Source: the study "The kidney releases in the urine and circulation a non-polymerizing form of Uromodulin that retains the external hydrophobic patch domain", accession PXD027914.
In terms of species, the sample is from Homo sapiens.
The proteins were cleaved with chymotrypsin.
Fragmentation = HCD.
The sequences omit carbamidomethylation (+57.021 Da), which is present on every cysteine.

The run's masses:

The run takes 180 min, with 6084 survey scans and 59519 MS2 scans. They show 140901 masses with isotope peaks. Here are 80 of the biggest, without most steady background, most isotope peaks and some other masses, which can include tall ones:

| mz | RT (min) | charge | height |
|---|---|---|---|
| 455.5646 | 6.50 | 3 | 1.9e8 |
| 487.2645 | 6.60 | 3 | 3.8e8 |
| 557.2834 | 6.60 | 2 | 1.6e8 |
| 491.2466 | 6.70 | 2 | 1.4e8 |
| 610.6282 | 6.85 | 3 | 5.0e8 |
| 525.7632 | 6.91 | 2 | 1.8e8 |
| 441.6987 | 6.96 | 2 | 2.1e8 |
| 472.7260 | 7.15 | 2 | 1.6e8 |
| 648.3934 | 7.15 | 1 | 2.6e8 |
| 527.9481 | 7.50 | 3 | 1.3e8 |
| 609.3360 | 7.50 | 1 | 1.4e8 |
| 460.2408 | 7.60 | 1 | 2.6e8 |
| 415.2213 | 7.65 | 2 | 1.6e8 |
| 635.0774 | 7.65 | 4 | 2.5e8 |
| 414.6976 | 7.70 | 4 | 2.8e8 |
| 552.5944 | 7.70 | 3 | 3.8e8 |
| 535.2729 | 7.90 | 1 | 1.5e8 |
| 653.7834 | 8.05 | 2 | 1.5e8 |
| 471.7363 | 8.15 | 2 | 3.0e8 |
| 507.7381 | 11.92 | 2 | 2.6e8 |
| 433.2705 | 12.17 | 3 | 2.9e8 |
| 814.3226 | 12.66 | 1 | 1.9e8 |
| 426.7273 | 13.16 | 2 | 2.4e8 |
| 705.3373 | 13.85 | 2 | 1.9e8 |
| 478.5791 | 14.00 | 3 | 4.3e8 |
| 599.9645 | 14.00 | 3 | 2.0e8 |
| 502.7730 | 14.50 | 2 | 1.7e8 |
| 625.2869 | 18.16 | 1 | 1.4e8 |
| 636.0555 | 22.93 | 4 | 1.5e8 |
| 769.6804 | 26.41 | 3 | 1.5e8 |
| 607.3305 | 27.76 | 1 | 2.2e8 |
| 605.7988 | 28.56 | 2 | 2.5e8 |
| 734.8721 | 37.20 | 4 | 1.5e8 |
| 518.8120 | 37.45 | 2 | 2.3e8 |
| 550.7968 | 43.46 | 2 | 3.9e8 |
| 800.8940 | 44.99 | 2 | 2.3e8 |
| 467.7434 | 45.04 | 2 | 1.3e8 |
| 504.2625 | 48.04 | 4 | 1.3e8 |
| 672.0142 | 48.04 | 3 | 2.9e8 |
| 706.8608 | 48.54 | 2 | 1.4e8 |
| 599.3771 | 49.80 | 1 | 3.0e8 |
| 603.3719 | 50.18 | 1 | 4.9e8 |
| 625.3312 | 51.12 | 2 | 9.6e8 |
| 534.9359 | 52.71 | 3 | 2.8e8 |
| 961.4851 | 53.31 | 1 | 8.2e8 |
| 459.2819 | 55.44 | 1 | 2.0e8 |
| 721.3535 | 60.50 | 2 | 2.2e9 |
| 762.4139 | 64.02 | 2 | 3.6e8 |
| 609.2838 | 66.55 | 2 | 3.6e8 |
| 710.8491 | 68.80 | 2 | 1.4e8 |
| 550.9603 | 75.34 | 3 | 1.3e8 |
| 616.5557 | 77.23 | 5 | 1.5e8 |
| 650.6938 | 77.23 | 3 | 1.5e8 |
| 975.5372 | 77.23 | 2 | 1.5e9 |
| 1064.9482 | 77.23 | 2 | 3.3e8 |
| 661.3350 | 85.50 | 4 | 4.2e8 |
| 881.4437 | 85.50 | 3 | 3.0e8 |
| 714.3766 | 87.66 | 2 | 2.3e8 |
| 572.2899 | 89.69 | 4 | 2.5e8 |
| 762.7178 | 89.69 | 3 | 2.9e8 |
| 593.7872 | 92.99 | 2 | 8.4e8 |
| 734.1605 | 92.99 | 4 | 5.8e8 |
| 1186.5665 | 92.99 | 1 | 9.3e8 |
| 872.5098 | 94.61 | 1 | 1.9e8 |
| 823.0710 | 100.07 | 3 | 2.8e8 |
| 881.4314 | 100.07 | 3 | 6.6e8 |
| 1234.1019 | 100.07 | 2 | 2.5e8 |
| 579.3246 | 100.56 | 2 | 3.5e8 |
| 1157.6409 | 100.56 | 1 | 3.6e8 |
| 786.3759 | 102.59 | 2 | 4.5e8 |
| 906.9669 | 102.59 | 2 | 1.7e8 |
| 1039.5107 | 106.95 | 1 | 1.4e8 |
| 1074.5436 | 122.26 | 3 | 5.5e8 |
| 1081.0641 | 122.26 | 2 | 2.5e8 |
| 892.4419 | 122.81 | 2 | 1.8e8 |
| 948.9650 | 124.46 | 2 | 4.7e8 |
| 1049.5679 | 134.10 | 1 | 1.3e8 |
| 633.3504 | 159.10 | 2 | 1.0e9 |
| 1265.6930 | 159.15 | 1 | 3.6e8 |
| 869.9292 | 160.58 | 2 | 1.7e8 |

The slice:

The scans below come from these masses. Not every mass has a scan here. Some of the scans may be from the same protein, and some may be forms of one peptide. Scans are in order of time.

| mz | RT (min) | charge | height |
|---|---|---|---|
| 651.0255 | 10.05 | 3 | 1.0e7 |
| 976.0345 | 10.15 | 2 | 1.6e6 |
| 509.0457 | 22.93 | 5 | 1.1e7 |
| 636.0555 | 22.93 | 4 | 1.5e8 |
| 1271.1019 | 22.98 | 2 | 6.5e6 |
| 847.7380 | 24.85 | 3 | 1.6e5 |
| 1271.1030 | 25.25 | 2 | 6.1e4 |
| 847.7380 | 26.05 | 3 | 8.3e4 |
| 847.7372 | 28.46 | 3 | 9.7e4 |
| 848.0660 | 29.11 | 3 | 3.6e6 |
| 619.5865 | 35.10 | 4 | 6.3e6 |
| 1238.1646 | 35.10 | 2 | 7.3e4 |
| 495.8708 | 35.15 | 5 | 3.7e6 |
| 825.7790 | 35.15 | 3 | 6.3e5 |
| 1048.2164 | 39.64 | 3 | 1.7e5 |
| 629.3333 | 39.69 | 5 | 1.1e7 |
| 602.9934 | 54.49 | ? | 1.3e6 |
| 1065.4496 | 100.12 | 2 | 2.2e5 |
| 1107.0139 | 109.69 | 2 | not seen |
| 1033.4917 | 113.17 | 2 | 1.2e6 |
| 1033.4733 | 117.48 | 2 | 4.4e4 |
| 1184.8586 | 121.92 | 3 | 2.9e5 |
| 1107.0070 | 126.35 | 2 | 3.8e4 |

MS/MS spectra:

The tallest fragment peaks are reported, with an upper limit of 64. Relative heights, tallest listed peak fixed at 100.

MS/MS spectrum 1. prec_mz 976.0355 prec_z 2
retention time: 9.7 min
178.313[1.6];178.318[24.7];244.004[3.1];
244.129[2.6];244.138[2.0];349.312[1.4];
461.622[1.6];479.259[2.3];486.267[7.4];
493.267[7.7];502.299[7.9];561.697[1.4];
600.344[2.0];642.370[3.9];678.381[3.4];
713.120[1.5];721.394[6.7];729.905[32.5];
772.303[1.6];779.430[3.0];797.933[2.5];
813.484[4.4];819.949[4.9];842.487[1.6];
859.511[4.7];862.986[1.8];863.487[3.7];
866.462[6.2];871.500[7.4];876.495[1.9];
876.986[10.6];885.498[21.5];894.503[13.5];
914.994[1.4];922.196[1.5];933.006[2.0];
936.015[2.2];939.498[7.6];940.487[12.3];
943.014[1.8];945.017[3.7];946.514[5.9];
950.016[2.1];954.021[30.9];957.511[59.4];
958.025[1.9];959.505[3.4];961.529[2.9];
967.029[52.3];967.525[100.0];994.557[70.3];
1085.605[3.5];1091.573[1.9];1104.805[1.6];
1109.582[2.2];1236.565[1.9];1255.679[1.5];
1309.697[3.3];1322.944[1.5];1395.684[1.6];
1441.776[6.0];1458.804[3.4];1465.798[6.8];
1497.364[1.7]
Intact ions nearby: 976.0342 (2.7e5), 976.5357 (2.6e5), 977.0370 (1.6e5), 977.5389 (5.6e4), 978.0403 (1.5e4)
Annotation:
y4	493.267
y6	678.381
y7	779.430
y8	866.462
y9	994.557
y10	1109.582
y12	1309.697
y13	1465.798
b4	486.267
b5	642.370
b7	842.487
b8	957.511
b8 2+	479.259
b9	1085.605
b13	1458.804
b13 2+	729.905
b16 2+	885.498
y10-H2O	1091.573
b8-H2O	939.498
b8-NH3	940.487
b11-H2O	1255.679
b13-NH3	1441.776
b13-NH3 2+	721.394
b15-H2O 2+	819.949
b16-H2O 2+	876.495
b16-NH3 2+	876.986
p-H2O 2+	967.029
p-NH3 2+	967.525
int(DK)	244.129
Candidates:
  RVTERTVDKSTGKPTLY (99%)
Source protein: Immunoglobulin mu heavy chain (P0DOX6)

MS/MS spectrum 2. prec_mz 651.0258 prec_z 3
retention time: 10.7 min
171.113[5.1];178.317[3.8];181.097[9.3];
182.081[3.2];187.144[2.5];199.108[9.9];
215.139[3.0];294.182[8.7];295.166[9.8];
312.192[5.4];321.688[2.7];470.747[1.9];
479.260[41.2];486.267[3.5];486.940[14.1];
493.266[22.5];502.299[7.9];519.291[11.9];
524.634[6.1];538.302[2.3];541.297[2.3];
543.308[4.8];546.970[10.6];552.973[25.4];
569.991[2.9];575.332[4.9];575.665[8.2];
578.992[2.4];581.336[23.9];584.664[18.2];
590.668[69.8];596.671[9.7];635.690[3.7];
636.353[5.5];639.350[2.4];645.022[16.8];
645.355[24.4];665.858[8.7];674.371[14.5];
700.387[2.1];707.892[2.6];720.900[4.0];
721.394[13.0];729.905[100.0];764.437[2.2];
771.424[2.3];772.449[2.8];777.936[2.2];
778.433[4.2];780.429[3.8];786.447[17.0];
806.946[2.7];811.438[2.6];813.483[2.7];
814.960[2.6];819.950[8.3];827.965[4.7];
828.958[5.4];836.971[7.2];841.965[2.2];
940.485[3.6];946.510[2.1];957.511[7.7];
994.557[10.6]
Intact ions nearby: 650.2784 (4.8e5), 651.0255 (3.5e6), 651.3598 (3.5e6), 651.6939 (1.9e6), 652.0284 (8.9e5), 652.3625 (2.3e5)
Same neutral mass as scan 1, in a different charge state. Recurring here: that scan's b4, b8, b8 2+, b13 2+, y4 and y9.
Annotation:
y1	182.081
y2	295.166
y4	493.266
y9	994.557
b4	486.267
b5 2+	321.688
b8	957.511
b8 2+	479.260
b9 2+	543.308
b12 2+	665.858
b13 2+	729.905
b14 2+	778.433
b15 2+	828.958
b8-NH3	940.485
b8-NH3 2+	470.747
b13-H2O 2+	720.900
b13-NH3 2+	721.394
b15-H2O 2+	819.950
p-H2O 3+	645.022
p-NH3 3+	645.355
int(PT-CO)	171.113
int(PT-H2O)	181.097
int(TL-CO)	187.144
int(PT)	199.108
int(TL)	215.139
int(PTL-H2O)	294.182
int(PTL)	312.192
Candidates:
  RVTERTVDKSTGKPTLY (99%)
Source protein: Immunoglobulin mu heavy chain (P0DOX6)

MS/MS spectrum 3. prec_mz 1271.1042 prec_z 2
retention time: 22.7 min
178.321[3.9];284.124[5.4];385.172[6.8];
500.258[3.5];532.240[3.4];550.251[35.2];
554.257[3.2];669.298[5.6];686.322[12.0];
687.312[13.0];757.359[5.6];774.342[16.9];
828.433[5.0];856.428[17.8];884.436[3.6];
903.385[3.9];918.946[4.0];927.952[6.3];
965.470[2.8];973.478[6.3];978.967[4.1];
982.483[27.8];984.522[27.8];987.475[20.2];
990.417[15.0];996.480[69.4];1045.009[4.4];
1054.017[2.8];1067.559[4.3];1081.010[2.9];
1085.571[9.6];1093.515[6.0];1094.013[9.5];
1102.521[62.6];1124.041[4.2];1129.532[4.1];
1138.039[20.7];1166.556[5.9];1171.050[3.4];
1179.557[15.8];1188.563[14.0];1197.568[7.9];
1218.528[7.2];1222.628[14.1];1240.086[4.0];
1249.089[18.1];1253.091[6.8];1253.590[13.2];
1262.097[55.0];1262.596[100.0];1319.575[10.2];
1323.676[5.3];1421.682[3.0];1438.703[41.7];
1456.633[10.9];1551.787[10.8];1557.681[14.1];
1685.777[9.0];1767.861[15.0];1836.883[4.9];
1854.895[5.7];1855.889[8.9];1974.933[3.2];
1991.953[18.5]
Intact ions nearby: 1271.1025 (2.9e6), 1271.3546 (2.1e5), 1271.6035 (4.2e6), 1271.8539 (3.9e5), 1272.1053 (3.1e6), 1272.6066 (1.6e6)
Annotation:
y5	550.251
y7	774.342
y8	903.385
y9	990.417
b6	687.312
b13	1438.703
b14	1551.787
b16	1767.861
b16 2+	884.436
b17	1854.895
b17 2+	927.952
b18	1991.953
b18 2+	996.480
b19 2+	1045.009
b20 2+	1102.521
b21 2+	1138.039
b22 2+	1188.563
y5-H2O	532.240
b6-H2O	669.298
b13-NH3	1421.682
b17-H2O	1836.883
b17-H2O 2+	918.946
b18-NH3	1974.933
b18-H2O 2+	987.475
b20-H2O 2+	1093.515
b20-NH3 2+	1094.013
b21-NH3 2+	1129.532
b22-H2O 2+	1179.557
p-H2O 2+	1262.097
p-NH3 2+	1262.596
int(PN[Deamidated]A)	284.124
int(PN[Deamidated]AT)	385.172
b17 iso1	1855.889
Candidates:
  TREENGAVKTHTNISESHPN[Deamidated]ATF (99%)
Source protein: Immunoglobulin mu heavy chain (P0DOX6)

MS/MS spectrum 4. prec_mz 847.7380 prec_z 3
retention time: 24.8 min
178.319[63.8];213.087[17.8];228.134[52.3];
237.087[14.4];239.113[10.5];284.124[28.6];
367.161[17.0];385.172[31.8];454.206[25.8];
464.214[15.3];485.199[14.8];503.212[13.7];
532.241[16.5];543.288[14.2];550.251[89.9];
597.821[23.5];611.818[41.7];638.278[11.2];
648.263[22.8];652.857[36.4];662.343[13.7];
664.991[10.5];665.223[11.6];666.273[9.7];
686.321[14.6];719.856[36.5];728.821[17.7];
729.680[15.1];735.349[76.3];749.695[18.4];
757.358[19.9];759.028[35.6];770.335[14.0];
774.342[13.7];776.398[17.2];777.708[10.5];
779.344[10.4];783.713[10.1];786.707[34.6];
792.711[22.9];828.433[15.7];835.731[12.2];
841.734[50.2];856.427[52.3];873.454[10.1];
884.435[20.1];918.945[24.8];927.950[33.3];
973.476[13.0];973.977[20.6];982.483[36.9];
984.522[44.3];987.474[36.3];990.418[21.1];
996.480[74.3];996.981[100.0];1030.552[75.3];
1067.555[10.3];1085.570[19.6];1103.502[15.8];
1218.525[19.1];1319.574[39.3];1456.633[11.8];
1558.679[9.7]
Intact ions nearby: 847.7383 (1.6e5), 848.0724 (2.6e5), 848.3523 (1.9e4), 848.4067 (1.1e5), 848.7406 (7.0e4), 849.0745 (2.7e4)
Same neutral mass as scan 3, at another charge, but 2 min later. Shared peaks include that scan's b16 2+, b17 2+, b18 2+, y5, y7 and y9.
Annotation:
y5	550.251
y7	774.342
y9	990.418
y10	1103.502
b13 2+	719.856
b14 2+	776.398
b16 2+	884.435
b17 2+	927.950
b18 2+	996.480
y5-H2O	532.241
y14-NH3 2+	770.335
b17-H2O 2+	918.945
b18-H2O 2+	987.474
p-H2O 3+	841.734
int(GAV)	228.134
int(PN[Deamidated]A)	284.124
int(PN[Deamidated]AT)	385.172
int(THTN)	454.206
b18 2+ iso1	996.981
Candidates:
  TREENGAVKTHTNISESHPN[Deamidated]ATF (55%)
Source protein: Immunoglobulin mu heavy chain (P0DOX6), if the peptide is right

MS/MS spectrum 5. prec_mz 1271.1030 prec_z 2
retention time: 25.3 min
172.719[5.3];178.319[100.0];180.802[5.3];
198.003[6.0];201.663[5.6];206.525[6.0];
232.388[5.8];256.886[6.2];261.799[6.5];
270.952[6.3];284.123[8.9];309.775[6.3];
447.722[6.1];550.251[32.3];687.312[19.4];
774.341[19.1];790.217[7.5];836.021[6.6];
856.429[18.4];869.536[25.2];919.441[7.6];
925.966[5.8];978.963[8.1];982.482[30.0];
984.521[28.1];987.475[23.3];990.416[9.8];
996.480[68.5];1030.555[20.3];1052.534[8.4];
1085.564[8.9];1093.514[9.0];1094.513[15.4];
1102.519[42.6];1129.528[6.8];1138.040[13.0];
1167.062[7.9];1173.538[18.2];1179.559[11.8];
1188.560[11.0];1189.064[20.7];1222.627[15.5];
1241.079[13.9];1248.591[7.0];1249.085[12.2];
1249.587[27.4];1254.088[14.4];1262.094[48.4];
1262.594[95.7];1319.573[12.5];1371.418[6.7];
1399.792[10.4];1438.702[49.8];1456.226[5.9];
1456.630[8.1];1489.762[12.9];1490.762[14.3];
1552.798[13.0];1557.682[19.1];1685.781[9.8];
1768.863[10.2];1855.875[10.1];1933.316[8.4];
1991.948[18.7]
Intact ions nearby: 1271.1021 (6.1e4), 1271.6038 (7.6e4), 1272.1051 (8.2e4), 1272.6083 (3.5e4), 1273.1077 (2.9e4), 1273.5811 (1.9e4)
Same precursor as scan 3, but 3 min later. The peaks in common include that scan's b18, b18 2+, b20 2+, b21 2+, b22 2+, y5, y7 and y9.
Annotation:
y5	550.251
y7	774.341
y9	990.416
b6	687.312
b13	1438.702
b18	1991.948
b18 2+	996.480
b20 2+	1102.519
b21 2+	1138.040
b22 2+	1188.560
b17-NH3 2+	919.441
b18-H2O 2+	987.475
b20-H2O 2+	1093.514
b21-NH3 2+	1129.528
b22-H2O 2+	1179.559
p-H2O 2+	1262.094
p-NH3 2+	1262.594
int(PN[Deamidated]A)	284.123
b22 2+ iso1	1189.064
Candidates:
  TREENGAVKTHTNISESHPN[Deamidated]ATF (90%)
Source protein: Immunoglobulin mu heavy chain (P0DOX6)

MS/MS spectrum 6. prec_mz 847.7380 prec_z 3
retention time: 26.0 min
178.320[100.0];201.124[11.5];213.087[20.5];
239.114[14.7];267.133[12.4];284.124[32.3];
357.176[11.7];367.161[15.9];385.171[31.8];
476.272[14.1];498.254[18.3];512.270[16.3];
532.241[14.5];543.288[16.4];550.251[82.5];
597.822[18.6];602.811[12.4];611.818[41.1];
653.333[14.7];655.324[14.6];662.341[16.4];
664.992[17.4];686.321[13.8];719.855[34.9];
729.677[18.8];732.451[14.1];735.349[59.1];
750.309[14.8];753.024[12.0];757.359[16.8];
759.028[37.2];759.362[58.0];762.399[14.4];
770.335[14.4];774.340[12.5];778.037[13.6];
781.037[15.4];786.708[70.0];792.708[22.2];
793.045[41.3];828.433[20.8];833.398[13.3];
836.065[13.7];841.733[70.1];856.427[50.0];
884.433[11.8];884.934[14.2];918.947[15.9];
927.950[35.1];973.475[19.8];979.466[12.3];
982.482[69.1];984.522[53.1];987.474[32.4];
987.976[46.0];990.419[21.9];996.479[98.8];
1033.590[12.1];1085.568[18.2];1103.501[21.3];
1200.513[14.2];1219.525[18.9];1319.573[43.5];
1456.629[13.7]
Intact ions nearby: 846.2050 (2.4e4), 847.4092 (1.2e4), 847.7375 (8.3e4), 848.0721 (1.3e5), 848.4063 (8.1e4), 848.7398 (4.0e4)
The same neutral mass as scan 5, at another charge. Shared peaks include that scan's b18 2+, y5, y7 and y9.
Annotation:
y2	267.133
y5	550.251
y7	774.340
y9	990.419
y10	1103.501
b13 2+	719.855
b16 2+	884.433
b17 2+	927.950
b18 2+	996.479
y5-H2O	532.241
y11-NH3	1200.513
y14-NH3 2+	770.335
b17-H2O 2+	918.947
b18-H2O 2+	987.474
p-H2O 3+	841.733
int(PN[Deamidated]A)	284.124
int(PN[Deamidated]AT)	385.171
b16 2+ iso1	884.934
b18-H2O 2+ iso1	987.976
Candidates:
  TREENGAVKTHTNISESHPN[Deamidated]ATF (85%)
Source protein: Immunoglobulin mu heavy chain (P0DOX6)

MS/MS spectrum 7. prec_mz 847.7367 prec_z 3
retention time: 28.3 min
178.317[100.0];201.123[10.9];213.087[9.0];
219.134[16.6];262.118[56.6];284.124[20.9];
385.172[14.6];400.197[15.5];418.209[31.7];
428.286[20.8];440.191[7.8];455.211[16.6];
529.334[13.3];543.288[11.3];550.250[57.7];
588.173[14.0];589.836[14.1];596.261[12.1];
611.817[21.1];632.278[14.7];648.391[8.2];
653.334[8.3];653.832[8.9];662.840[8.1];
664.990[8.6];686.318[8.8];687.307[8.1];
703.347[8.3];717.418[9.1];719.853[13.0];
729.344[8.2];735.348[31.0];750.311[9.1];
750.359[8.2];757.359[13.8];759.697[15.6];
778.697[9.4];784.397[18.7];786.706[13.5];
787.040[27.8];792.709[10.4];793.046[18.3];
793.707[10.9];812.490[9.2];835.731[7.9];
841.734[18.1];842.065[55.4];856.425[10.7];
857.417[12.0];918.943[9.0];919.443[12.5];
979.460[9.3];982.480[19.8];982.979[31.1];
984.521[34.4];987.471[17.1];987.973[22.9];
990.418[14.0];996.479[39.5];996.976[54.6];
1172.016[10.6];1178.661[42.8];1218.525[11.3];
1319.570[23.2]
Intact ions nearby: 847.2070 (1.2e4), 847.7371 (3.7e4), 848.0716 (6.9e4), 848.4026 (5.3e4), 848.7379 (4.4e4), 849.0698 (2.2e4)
The same neutral mass as scan 5, at another charge, but 3 min later. Shared peaks include that scan's b6, b18 2+, y5 and y9.
Annotation:
y5	550.250
y9	990.418
b6	687.307
b8	857.417
b12 2+	662.840
b13 2+	719.853
b18 2+	996.479
b12-H2O 2+	653.832
b17-H2O 2+	918.943
b17-NH3 2+	919.443
b18-H2O 2+	987.471
b18-NH3 2+	987.973
p-H2O 3+	841.734
p-NH3 3+	842.065
int(PN[Deamidated]A)	284.124
int(PN[Deamidated]AT)	385.172
b18 2+ iso1	996.976
Candidates:
  TREENGAVKTHTNISESHPN[Deamidated]ATF (70%)
Source protein: Immunoglobulin mu heavy chain (P0DOX6), if the peptide is right

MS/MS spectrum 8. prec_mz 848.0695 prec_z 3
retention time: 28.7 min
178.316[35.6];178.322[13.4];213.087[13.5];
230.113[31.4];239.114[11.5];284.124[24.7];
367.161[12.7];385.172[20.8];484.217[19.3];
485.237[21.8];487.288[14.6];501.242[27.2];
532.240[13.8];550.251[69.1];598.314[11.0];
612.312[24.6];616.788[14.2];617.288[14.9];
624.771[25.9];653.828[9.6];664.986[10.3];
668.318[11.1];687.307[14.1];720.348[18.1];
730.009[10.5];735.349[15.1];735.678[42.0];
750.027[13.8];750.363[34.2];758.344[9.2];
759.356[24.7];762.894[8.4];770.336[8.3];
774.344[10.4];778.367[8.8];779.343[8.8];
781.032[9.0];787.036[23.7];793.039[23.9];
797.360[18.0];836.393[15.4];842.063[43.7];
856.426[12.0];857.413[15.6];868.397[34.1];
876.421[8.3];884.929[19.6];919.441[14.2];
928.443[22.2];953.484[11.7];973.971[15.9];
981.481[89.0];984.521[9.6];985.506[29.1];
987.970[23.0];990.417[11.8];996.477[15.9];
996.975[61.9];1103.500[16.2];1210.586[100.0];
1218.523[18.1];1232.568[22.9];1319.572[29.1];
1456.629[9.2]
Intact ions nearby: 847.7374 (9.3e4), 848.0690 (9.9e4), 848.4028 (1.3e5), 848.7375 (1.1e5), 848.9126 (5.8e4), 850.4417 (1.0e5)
Annotation:
y5	550.251
y7	774.344
y9	990.417
y10	1103.500
b6	687.307
b7	758.344
b8	857.413
b9	985.506
b11 2+	612.312
b18 2+	996.477
y5-H2O	532.240
y14-NH3 2+	770.336
b12-H2O 2+	653.828
b17-NH3 2+	919.441
b18-NH3 2+	987.970
p-NH3 3+	842.063
int(PN[Deamidated]A)	284.124
int(PN[Deamidated]AT)	385.172
b18 2+ iso1	996.975
Candidates:
  TREENGAVKTHTNISESHPN[Deamidated]ATF selected as M+1 (45%)
  TREENGAVKTHTN[Deamidated]ISESHPNATF selected as M+1 (40%)
Source protein: Immunoglobulin mu heavy chain (P0DOX6)

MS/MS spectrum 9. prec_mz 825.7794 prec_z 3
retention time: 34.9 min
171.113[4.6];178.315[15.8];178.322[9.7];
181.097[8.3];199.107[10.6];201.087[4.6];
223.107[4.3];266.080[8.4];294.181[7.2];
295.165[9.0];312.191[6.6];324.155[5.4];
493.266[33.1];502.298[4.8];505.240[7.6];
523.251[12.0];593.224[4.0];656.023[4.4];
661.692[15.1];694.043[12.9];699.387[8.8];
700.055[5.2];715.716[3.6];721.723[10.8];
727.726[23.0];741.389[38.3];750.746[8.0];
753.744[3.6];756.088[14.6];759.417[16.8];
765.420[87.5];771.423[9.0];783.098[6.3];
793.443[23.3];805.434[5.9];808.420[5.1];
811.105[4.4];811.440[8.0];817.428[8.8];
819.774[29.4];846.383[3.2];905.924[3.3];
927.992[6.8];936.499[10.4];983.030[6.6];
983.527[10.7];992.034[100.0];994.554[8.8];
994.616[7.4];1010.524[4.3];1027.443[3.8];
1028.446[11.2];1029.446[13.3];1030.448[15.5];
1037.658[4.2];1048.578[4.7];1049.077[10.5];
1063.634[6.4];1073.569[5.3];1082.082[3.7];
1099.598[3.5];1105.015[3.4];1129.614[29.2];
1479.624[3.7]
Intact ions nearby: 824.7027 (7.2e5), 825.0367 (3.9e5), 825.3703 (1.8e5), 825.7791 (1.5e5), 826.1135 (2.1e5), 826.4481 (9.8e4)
Relative to scan 1, the neutral mass is about 524.26 Da heavier. The peaks in common include that scan's y4 and y9. Shifted by that mass, divided by the ion's charge: that scan's b4 to 1010.524 (b9 here), b8 2+ to 741.389 (b13 2+ here), b13 2+ to 992.034 (b18 2+ here).
Annotation:
y2	295.165
y4	493.266
y9	994.554
b2	201.087
b9	1010.524
b13 2+	741.389
b14 2+	805.434
b17 2+	927.992
b18 2+	992.034
y20-NH3 2+	1129.614
b18-H2O 2+	983.030
b18-NH3 2+	983.527
b20-H2O 2+	1082.082
p-H2O 3+	819.774
int(PTL-H2O)	294.181
int(PTL)	312.191
Candidates:
  EALPNRVTERTVDKSTGKPTLY (90%)
Source protein: Immunoglobulin mu heavy chain (P0DOX6)

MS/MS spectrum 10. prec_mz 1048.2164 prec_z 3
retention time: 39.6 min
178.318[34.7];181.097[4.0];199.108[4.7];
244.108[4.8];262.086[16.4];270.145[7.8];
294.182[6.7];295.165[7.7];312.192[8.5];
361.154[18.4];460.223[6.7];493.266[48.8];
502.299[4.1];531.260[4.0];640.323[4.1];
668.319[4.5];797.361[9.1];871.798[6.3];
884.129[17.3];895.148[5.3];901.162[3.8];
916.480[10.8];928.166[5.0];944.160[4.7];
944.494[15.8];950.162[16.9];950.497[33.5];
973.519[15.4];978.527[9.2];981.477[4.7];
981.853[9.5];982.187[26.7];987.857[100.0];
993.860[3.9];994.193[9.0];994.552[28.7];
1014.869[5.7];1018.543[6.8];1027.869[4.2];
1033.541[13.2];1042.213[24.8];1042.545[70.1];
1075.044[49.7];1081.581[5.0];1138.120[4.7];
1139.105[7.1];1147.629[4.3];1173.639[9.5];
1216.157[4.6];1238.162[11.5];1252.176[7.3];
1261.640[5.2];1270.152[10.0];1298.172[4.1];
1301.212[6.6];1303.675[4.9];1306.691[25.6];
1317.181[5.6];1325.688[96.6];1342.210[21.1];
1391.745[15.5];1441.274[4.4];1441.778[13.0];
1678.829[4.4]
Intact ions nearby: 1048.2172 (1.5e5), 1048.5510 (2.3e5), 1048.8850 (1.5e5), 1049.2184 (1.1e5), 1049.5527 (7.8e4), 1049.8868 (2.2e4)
Compared with scan 9, this peptide measures about 667.31 Da heavier. Shared peaks include scan 9's y2, y4 and y9. Moved by the same mass, divided by the ion's charge: scan 9's b13 2+ to 1075.044 (b19 2+ here), b17 2+ to 1261.640 (b23 2+ here), b18 2+ to 1325.688 (b24 2+ here).
Annotation:
y2	295.165
y4	493.266
y9	994.552
y19 2+	1081.581
y20 2+	1138.120
y21 2+	1173.639
y22 2+	1238.162
y23 2+	1306.691
y24 2+	1342.210
y25 2+	1391.745
y25 3+	928.166
y26 2+	1441.274
b2	262.086
b3	361.154
b4	460.223
b5	531.260
b6	668.319
b7	797.361
b9	981.477
b19 2+	1075.044
b23 2+	1261.640
b24 2+	1325.688
y23-NH3 2+	1298.172
b24-NH3 2+	1317.181
a6	640.323
p-H2O 3+	1042.213
p-NH3 3+	1042.545
int(PT-H2O)	181.097
int(PT)	199.108
int(PTL-H2O)	294.182
int(PTL)	312.192
y26 2+ iso1	1441.778
Candidates:
  TCVVAHEALPNRVTERTVDKSTGKPTLY (90%)
Source protein: Immunoglobulin mu heavy chain (P0DOX6)

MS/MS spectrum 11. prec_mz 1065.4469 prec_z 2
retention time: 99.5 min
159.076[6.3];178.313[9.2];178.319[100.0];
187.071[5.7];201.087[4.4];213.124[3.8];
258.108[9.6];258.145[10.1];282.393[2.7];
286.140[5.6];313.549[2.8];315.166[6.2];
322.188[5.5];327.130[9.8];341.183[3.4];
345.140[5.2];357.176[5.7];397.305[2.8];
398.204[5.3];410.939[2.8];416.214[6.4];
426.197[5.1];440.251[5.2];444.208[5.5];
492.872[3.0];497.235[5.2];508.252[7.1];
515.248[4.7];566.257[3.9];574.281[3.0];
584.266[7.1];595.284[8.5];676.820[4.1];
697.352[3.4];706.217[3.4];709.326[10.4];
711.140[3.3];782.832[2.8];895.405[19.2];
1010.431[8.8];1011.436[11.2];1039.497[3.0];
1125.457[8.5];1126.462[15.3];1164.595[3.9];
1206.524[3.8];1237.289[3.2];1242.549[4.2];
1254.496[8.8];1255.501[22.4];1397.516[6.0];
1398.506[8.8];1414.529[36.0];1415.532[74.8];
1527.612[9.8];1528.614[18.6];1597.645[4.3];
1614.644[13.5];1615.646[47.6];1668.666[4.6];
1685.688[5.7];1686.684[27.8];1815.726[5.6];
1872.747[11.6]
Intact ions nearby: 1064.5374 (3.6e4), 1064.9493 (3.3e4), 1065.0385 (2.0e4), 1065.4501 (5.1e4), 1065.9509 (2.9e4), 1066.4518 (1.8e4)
Annotation:
y2	322.188
y4	508.252
y5	595.284
y8	1011.436
y9	1126.462
y10	1255.501
y11	1415.532
y12	1528.614
y13	1615.646
y14	1686.684
y15	1815.726
y16	1872.747
b2	159.076
b3	258.145
b4	315.166
b5	444.208
b6	515.248
y11-H2O	1397.516
y11-NH3	1398.506
y13-H2O	1597.645
y14-H2O	1668.666
b5-H2O	426.197
b6-H2O	497.235
b7-H2O	584.266
b8-H2O	697.352
a5	416.214
int(GE)	187.071
int(EA)	201.087
int(GEA)	258.108
int(VGE)	286.140
int(GEAS)	345.140
int(AVGE)	357.176
Candidates:
  SAVGEASICEDDDWSGERF (90%)
Source protein: Immunoglobulin mu heavy chain (P0DOX6)

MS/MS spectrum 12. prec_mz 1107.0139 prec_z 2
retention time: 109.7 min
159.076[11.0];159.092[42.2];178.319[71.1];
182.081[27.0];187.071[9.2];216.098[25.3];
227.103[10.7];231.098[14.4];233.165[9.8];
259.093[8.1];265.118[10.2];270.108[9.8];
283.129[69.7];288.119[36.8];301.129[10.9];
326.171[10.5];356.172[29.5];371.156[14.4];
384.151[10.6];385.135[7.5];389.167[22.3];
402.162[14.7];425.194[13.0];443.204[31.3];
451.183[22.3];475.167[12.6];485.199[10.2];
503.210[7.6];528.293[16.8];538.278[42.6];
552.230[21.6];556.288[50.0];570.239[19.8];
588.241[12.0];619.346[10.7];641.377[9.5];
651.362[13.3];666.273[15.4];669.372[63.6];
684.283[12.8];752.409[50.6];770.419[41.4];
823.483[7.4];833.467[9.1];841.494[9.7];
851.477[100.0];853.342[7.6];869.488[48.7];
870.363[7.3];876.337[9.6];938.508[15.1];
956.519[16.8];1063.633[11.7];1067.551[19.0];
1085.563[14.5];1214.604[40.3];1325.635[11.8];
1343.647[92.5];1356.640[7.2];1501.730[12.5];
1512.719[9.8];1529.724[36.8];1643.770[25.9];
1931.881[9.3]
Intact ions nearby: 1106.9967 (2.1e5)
Annotation:
y1	182.081
y2	283.129
y5	570.239
y6	684.283
y7	870.363
b3	356.172
b4	443.204
b5	556.288
b6	669.372
b7	770.419
b8	869.488
b9	956.519
b10	1085.563
b11	1214.604
b12	1343.647
b13	1529.724
b14	1643.770
y2-H2O	265.118
y4-H2O	451.183
y5-H2O	552.230
y6-H2O	666.273
y7-NH3	853.342
b4-H2O	425.194
b5-H2O	538.278
b6-H2O	651.362
b7-H2O	752.409
b8-H2O	851.477
b9-H2O	938.508
b10-H2O	1067.551
b12-H2O	1325.635
a5	528.293
a6	641.377
a8	841.494
a13	1501.730
int(TG)	159.076
int(GE)	187.071
int(NT)	216.098
int(ET)	231.098
int(EE)	259.093
int(TGE-H2O)	270.108
int(TGE)	288.119
int(WN)	301.129
int(TGET)	389.167
int(NTGE)	402.162
int(SEEE)	475.167
immonium W	159.092
Candidates:
  FAHSILTVSEEEWNTGETY (90%)
Source protein: Immunoglobulin heavy constant mu (IGHM, P01871)

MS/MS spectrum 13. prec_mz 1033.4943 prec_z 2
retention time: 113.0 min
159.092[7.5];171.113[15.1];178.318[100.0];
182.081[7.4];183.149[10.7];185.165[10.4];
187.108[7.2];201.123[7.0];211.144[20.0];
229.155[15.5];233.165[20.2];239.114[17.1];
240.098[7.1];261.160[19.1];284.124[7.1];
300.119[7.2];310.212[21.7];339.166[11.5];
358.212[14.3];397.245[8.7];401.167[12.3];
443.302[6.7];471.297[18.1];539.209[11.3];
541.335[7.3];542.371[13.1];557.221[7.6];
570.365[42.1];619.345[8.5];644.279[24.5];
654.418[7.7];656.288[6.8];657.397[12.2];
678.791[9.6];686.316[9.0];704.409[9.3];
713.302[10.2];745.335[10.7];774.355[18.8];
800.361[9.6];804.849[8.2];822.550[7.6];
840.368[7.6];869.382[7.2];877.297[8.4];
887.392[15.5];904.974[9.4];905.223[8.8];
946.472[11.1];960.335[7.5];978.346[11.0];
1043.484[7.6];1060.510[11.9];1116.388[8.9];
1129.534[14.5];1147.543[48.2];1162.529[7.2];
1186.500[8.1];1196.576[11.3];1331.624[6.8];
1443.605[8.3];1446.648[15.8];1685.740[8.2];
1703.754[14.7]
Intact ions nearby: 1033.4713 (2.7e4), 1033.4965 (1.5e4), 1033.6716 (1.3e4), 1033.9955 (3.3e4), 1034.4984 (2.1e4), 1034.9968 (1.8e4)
Annotation:
b2	261.160
b3	358.212
b4	471.297
b5	570.365
b6	657.397
b8	946.472
b9	1060.510
b10	1147.543
b12	1331.624
b13	1446.648
b9-NH3	1043.484
b10-H2O	1129.534
b16-H2O	1703.754
a2	233.165
a4	443.302
a5	542.371
int(PSD)	300.119
int(PLV)	310.212
int(PLVS)	397.245
int(PSDT)	401.167
int(PLVSCE)	686.316
Candidates:
  LFPLVSCENSPSDTSSVAVG (90%)

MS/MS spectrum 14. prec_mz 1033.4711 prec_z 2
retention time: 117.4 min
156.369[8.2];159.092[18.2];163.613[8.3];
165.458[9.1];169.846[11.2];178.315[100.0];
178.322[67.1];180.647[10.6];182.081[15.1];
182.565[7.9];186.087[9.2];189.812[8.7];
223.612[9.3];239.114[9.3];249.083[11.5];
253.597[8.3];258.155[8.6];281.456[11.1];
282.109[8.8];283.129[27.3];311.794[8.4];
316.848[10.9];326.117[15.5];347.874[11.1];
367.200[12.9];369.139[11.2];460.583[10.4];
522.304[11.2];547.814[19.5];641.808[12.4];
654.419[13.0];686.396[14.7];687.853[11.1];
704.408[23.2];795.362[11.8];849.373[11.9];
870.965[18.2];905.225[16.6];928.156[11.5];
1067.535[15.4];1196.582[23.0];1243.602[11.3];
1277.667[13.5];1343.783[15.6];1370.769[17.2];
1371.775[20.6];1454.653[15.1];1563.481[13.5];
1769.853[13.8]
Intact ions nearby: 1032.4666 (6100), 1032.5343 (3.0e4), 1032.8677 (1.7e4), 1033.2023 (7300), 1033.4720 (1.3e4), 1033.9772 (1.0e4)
Relative to scan 12, this peptide measures about 147.09 Da lighter. The peaks in common include that scan's y1 and y2. Shifted by that mass: scan 12's b11 to 1067.535 (b10 here), b12 to 1196.582 (b11 here).
Annotation:
y1	182.081
y2	283.129
b5	522.304
b10	1067.535
b11	1196.582
b7-H2O	704.408
immonium W	159.092
Candidates:
  AHSILTVSEEEWNTGETY (90%)
Source protein: Immunoglobulin heavy constant mu (IGHM, P01871)

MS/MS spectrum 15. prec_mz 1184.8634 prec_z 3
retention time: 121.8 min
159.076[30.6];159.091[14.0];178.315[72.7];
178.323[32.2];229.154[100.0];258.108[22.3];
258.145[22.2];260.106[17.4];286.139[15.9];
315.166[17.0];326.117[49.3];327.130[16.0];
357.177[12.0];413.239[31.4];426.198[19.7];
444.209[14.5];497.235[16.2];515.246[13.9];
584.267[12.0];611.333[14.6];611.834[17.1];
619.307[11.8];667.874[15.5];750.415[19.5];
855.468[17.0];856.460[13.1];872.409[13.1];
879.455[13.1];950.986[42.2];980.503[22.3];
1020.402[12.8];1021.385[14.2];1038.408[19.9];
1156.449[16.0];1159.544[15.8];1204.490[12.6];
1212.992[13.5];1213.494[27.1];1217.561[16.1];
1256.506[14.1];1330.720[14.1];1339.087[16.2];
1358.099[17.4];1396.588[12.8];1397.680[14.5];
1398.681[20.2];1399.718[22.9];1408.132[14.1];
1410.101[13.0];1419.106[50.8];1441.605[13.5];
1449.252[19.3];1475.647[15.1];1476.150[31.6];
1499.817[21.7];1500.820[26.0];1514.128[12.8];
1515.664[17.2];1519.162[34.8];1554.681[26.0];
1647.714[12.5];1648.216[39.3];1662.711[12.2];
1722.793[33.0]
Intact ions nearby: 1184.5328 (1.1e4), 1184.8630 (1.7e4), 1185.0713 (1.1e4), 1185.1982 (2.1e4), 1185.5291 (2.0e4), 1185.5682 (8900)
Relative to scan 11, the neutral mass is about 1422.69 Da heavier. The peaks in common include that scan's b2, b3, b4, b5 and b6.
Annotation:
y2	229.154
y4	413.239
y8	879.455
y9	980.503
y21 2+	1217.561
y25 2+	1476.150
y29 2+	1648.216
b2	159.076
b3	258.145
b4	315.166
b5	444.209
b6	515.246
b27 2+	1514.128
b30 2+	1662.711
b5-H2O	426.198
b6-H2O	497.235
b7-H2O	584.267
int(GEA)	258.108
int(VGE)	286.139
int(AVGE)	357.177
immonium W	159.091
Candidates:
  SAVGEASICEDDDWSGERFTCTVTHTDLPSPL (90%)
Source protein: Immunoglobulin mu heavy chain (P0DOX6)

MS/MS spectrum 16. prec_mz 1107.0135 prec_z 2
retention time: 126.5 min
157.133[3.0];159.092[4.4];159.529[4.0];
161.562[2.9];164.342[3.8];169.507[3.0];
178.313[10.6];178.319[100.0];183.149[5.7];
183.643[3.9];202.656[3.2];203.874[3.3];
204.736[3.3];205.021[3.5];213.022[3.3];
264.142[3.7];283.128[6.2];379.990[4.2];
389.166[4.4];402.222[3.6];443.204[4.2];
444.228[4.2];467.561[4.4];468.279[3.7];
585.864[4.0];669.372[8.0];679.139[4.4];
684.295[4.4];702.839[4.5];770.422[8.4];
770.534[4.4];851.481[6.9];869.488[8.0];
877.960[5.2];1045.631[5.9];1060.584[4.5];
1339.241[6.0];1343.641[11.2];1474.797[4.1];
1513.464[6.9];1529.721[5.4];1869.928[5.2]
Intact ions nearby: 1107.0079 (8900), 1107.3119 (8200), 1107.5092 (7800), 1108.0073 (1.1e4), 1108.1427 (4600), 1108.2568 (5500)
The same precursor as scan 12, but 17 min later. Shared peaks include that scan's b4, b6, b7, b8, b12, b13, y2 and y6.
Annotation:
y2	283.128
y6	684.295
b4	443.204
b6	669.372
b7	770.422
b8	869.488
b12	1343.641
b13	1529.721
b8-H2O	851.481
int(TGET)	389.166
immonium W	159.092
Candidates:
  FAHSILTVSEEEWNTGETY (70%)
  FAHSILTVSEEEWNTGQTY selected as M+1 (15%)
More than one sequence is compatible with the scan.
Source protein: Immunoglobulin heavy constant mu (IGHM, P01871), if the peptide is right

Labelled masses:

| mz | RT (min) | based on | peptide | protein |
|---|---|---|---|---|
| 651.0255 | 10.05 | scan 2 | RVTERTVDKSTGKPTLY | Immunoglobulin mu heavy chain (P0DOX6) |
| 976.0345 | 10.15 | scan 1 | RVTERTVDKSTGKPTLY | Immunoglobulin mu heavy chain (P0DOX6) |
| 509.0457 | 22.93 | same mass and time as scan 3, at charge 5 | TREENGAVKTHTNISESHPN[Deamidated]ATF | Immunoglobulin mu heavy chain (P0DOX6) |
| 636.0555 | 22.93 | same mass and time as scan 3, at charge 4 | TREENGAVKTHTNISESHPN[Deamidated]ATF | Immunoglobulin mu heavy chain (P0DOX6) |
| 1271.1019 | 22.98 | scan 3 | TREENGAVKTHTNISESHPN[Deamidated]ATF | Immunoglobulin mu heavy chain (P0DOX6) |
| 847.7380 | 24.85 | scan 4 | TREENGAVKTHTNISESHPN[Deamidated]ATF (uncertain) | Immunoglobulin mu heavy chain (P0DOX6), if the peptide is right |
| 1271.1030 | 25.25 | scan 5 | TREENGAVKTHTNISESHPN[Deamidated]ATF | Immunoglobulin mu heavy chain (P0DOX6) |
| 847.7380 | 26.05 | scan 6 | TREENGAVKTHTNISESHPN[Deamidated]ATF | Immunoglobulin mu heavy chain (P0DOX6) |
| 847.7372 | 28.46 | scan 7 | TREENGAVKTHTNISESHPN[Deamidated]ATF (uncertain) | Immunoglobulin mu heavy chain (P0DOX6), if the peptide is right |
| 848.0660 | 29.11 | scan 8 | TREENGAVKTHTNISESHPN[Deamidated]ATF selected as M+1 (uncertain) | Immunoglobulin mu heavy chain (P0DOX6) |
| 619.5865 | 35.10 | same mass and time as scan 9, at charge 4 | EALPNRVTERTVDKSTGKPTLY | Immunoglobulin mu heavy chain (P0DOX6) |
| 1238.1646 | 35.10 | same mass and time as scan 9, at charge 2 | EALPNRVTERTVDKSTGKPTLY | Immunoglobulin mu heavy chain (P0DOX6) |
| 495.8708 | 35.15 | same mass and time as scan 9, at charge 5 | EALPNRVTERTVDKSTGKPTLY | Immunoglobulin mu heavy chain (P0DOX6) |
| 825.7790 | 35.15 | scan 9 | EALPNRVTERTVDKSTGKPTLY | Immunoglobulin mu heavy chain (P0DOX6) |
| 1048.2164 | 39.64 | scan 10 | TCVVAHEALPNRVTERTVDKSTGKPTLY | Immunoglobulin mu heavy chain (P0DOX6) |
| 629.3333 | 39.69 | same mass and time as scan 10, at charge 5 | TCVVAHEALPNRVTERTVDKSTGKPTLY | Immunoglobulin mu heavy chain (P0DOX6) |
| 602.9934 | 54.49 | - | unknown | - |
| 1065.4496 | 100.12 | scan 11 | SAVGEASICEDDDWSGERF | Immunoglobulin mu heavy chain (P0DOX6) |
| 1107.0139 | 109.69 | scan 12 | FAHSILTVSEEEWNTGETY | IGHM |
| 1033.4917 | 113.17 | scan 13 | LFPLVSCENSPSDTSSVAVG | - |
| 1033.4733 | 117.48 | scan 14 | AHSILTVSEEEWNTGETY | IGHM |
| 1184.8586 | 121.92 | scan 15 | SAVGEASICEDDDWSGERFTCTVTHTDLPSPL | Immunoglobulin mu heavy chain (P0DOX6) |
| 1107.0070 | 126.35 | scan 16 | FAHSILTVSEEEWNTGETY (uncertain) | IGHM, if the peptide is right |

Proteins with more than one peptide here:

- Scans 1, 2, 3, 5, 6, 8, 9, 10, 11 and 15: 6 peptides of Immunoglobulin mu heavy chain (P0DOX6). These scans cover residues 383-437 and 535-562 of its 576 residues. Scans 4 and 7 may belong here too.
- Scans 12 and 14: 2 peptides of Immunoglobulin heavy constant mu (IGHM, P01871). These scans cover residues 393-411 of its 474 residues. Scan 16 may belong here too.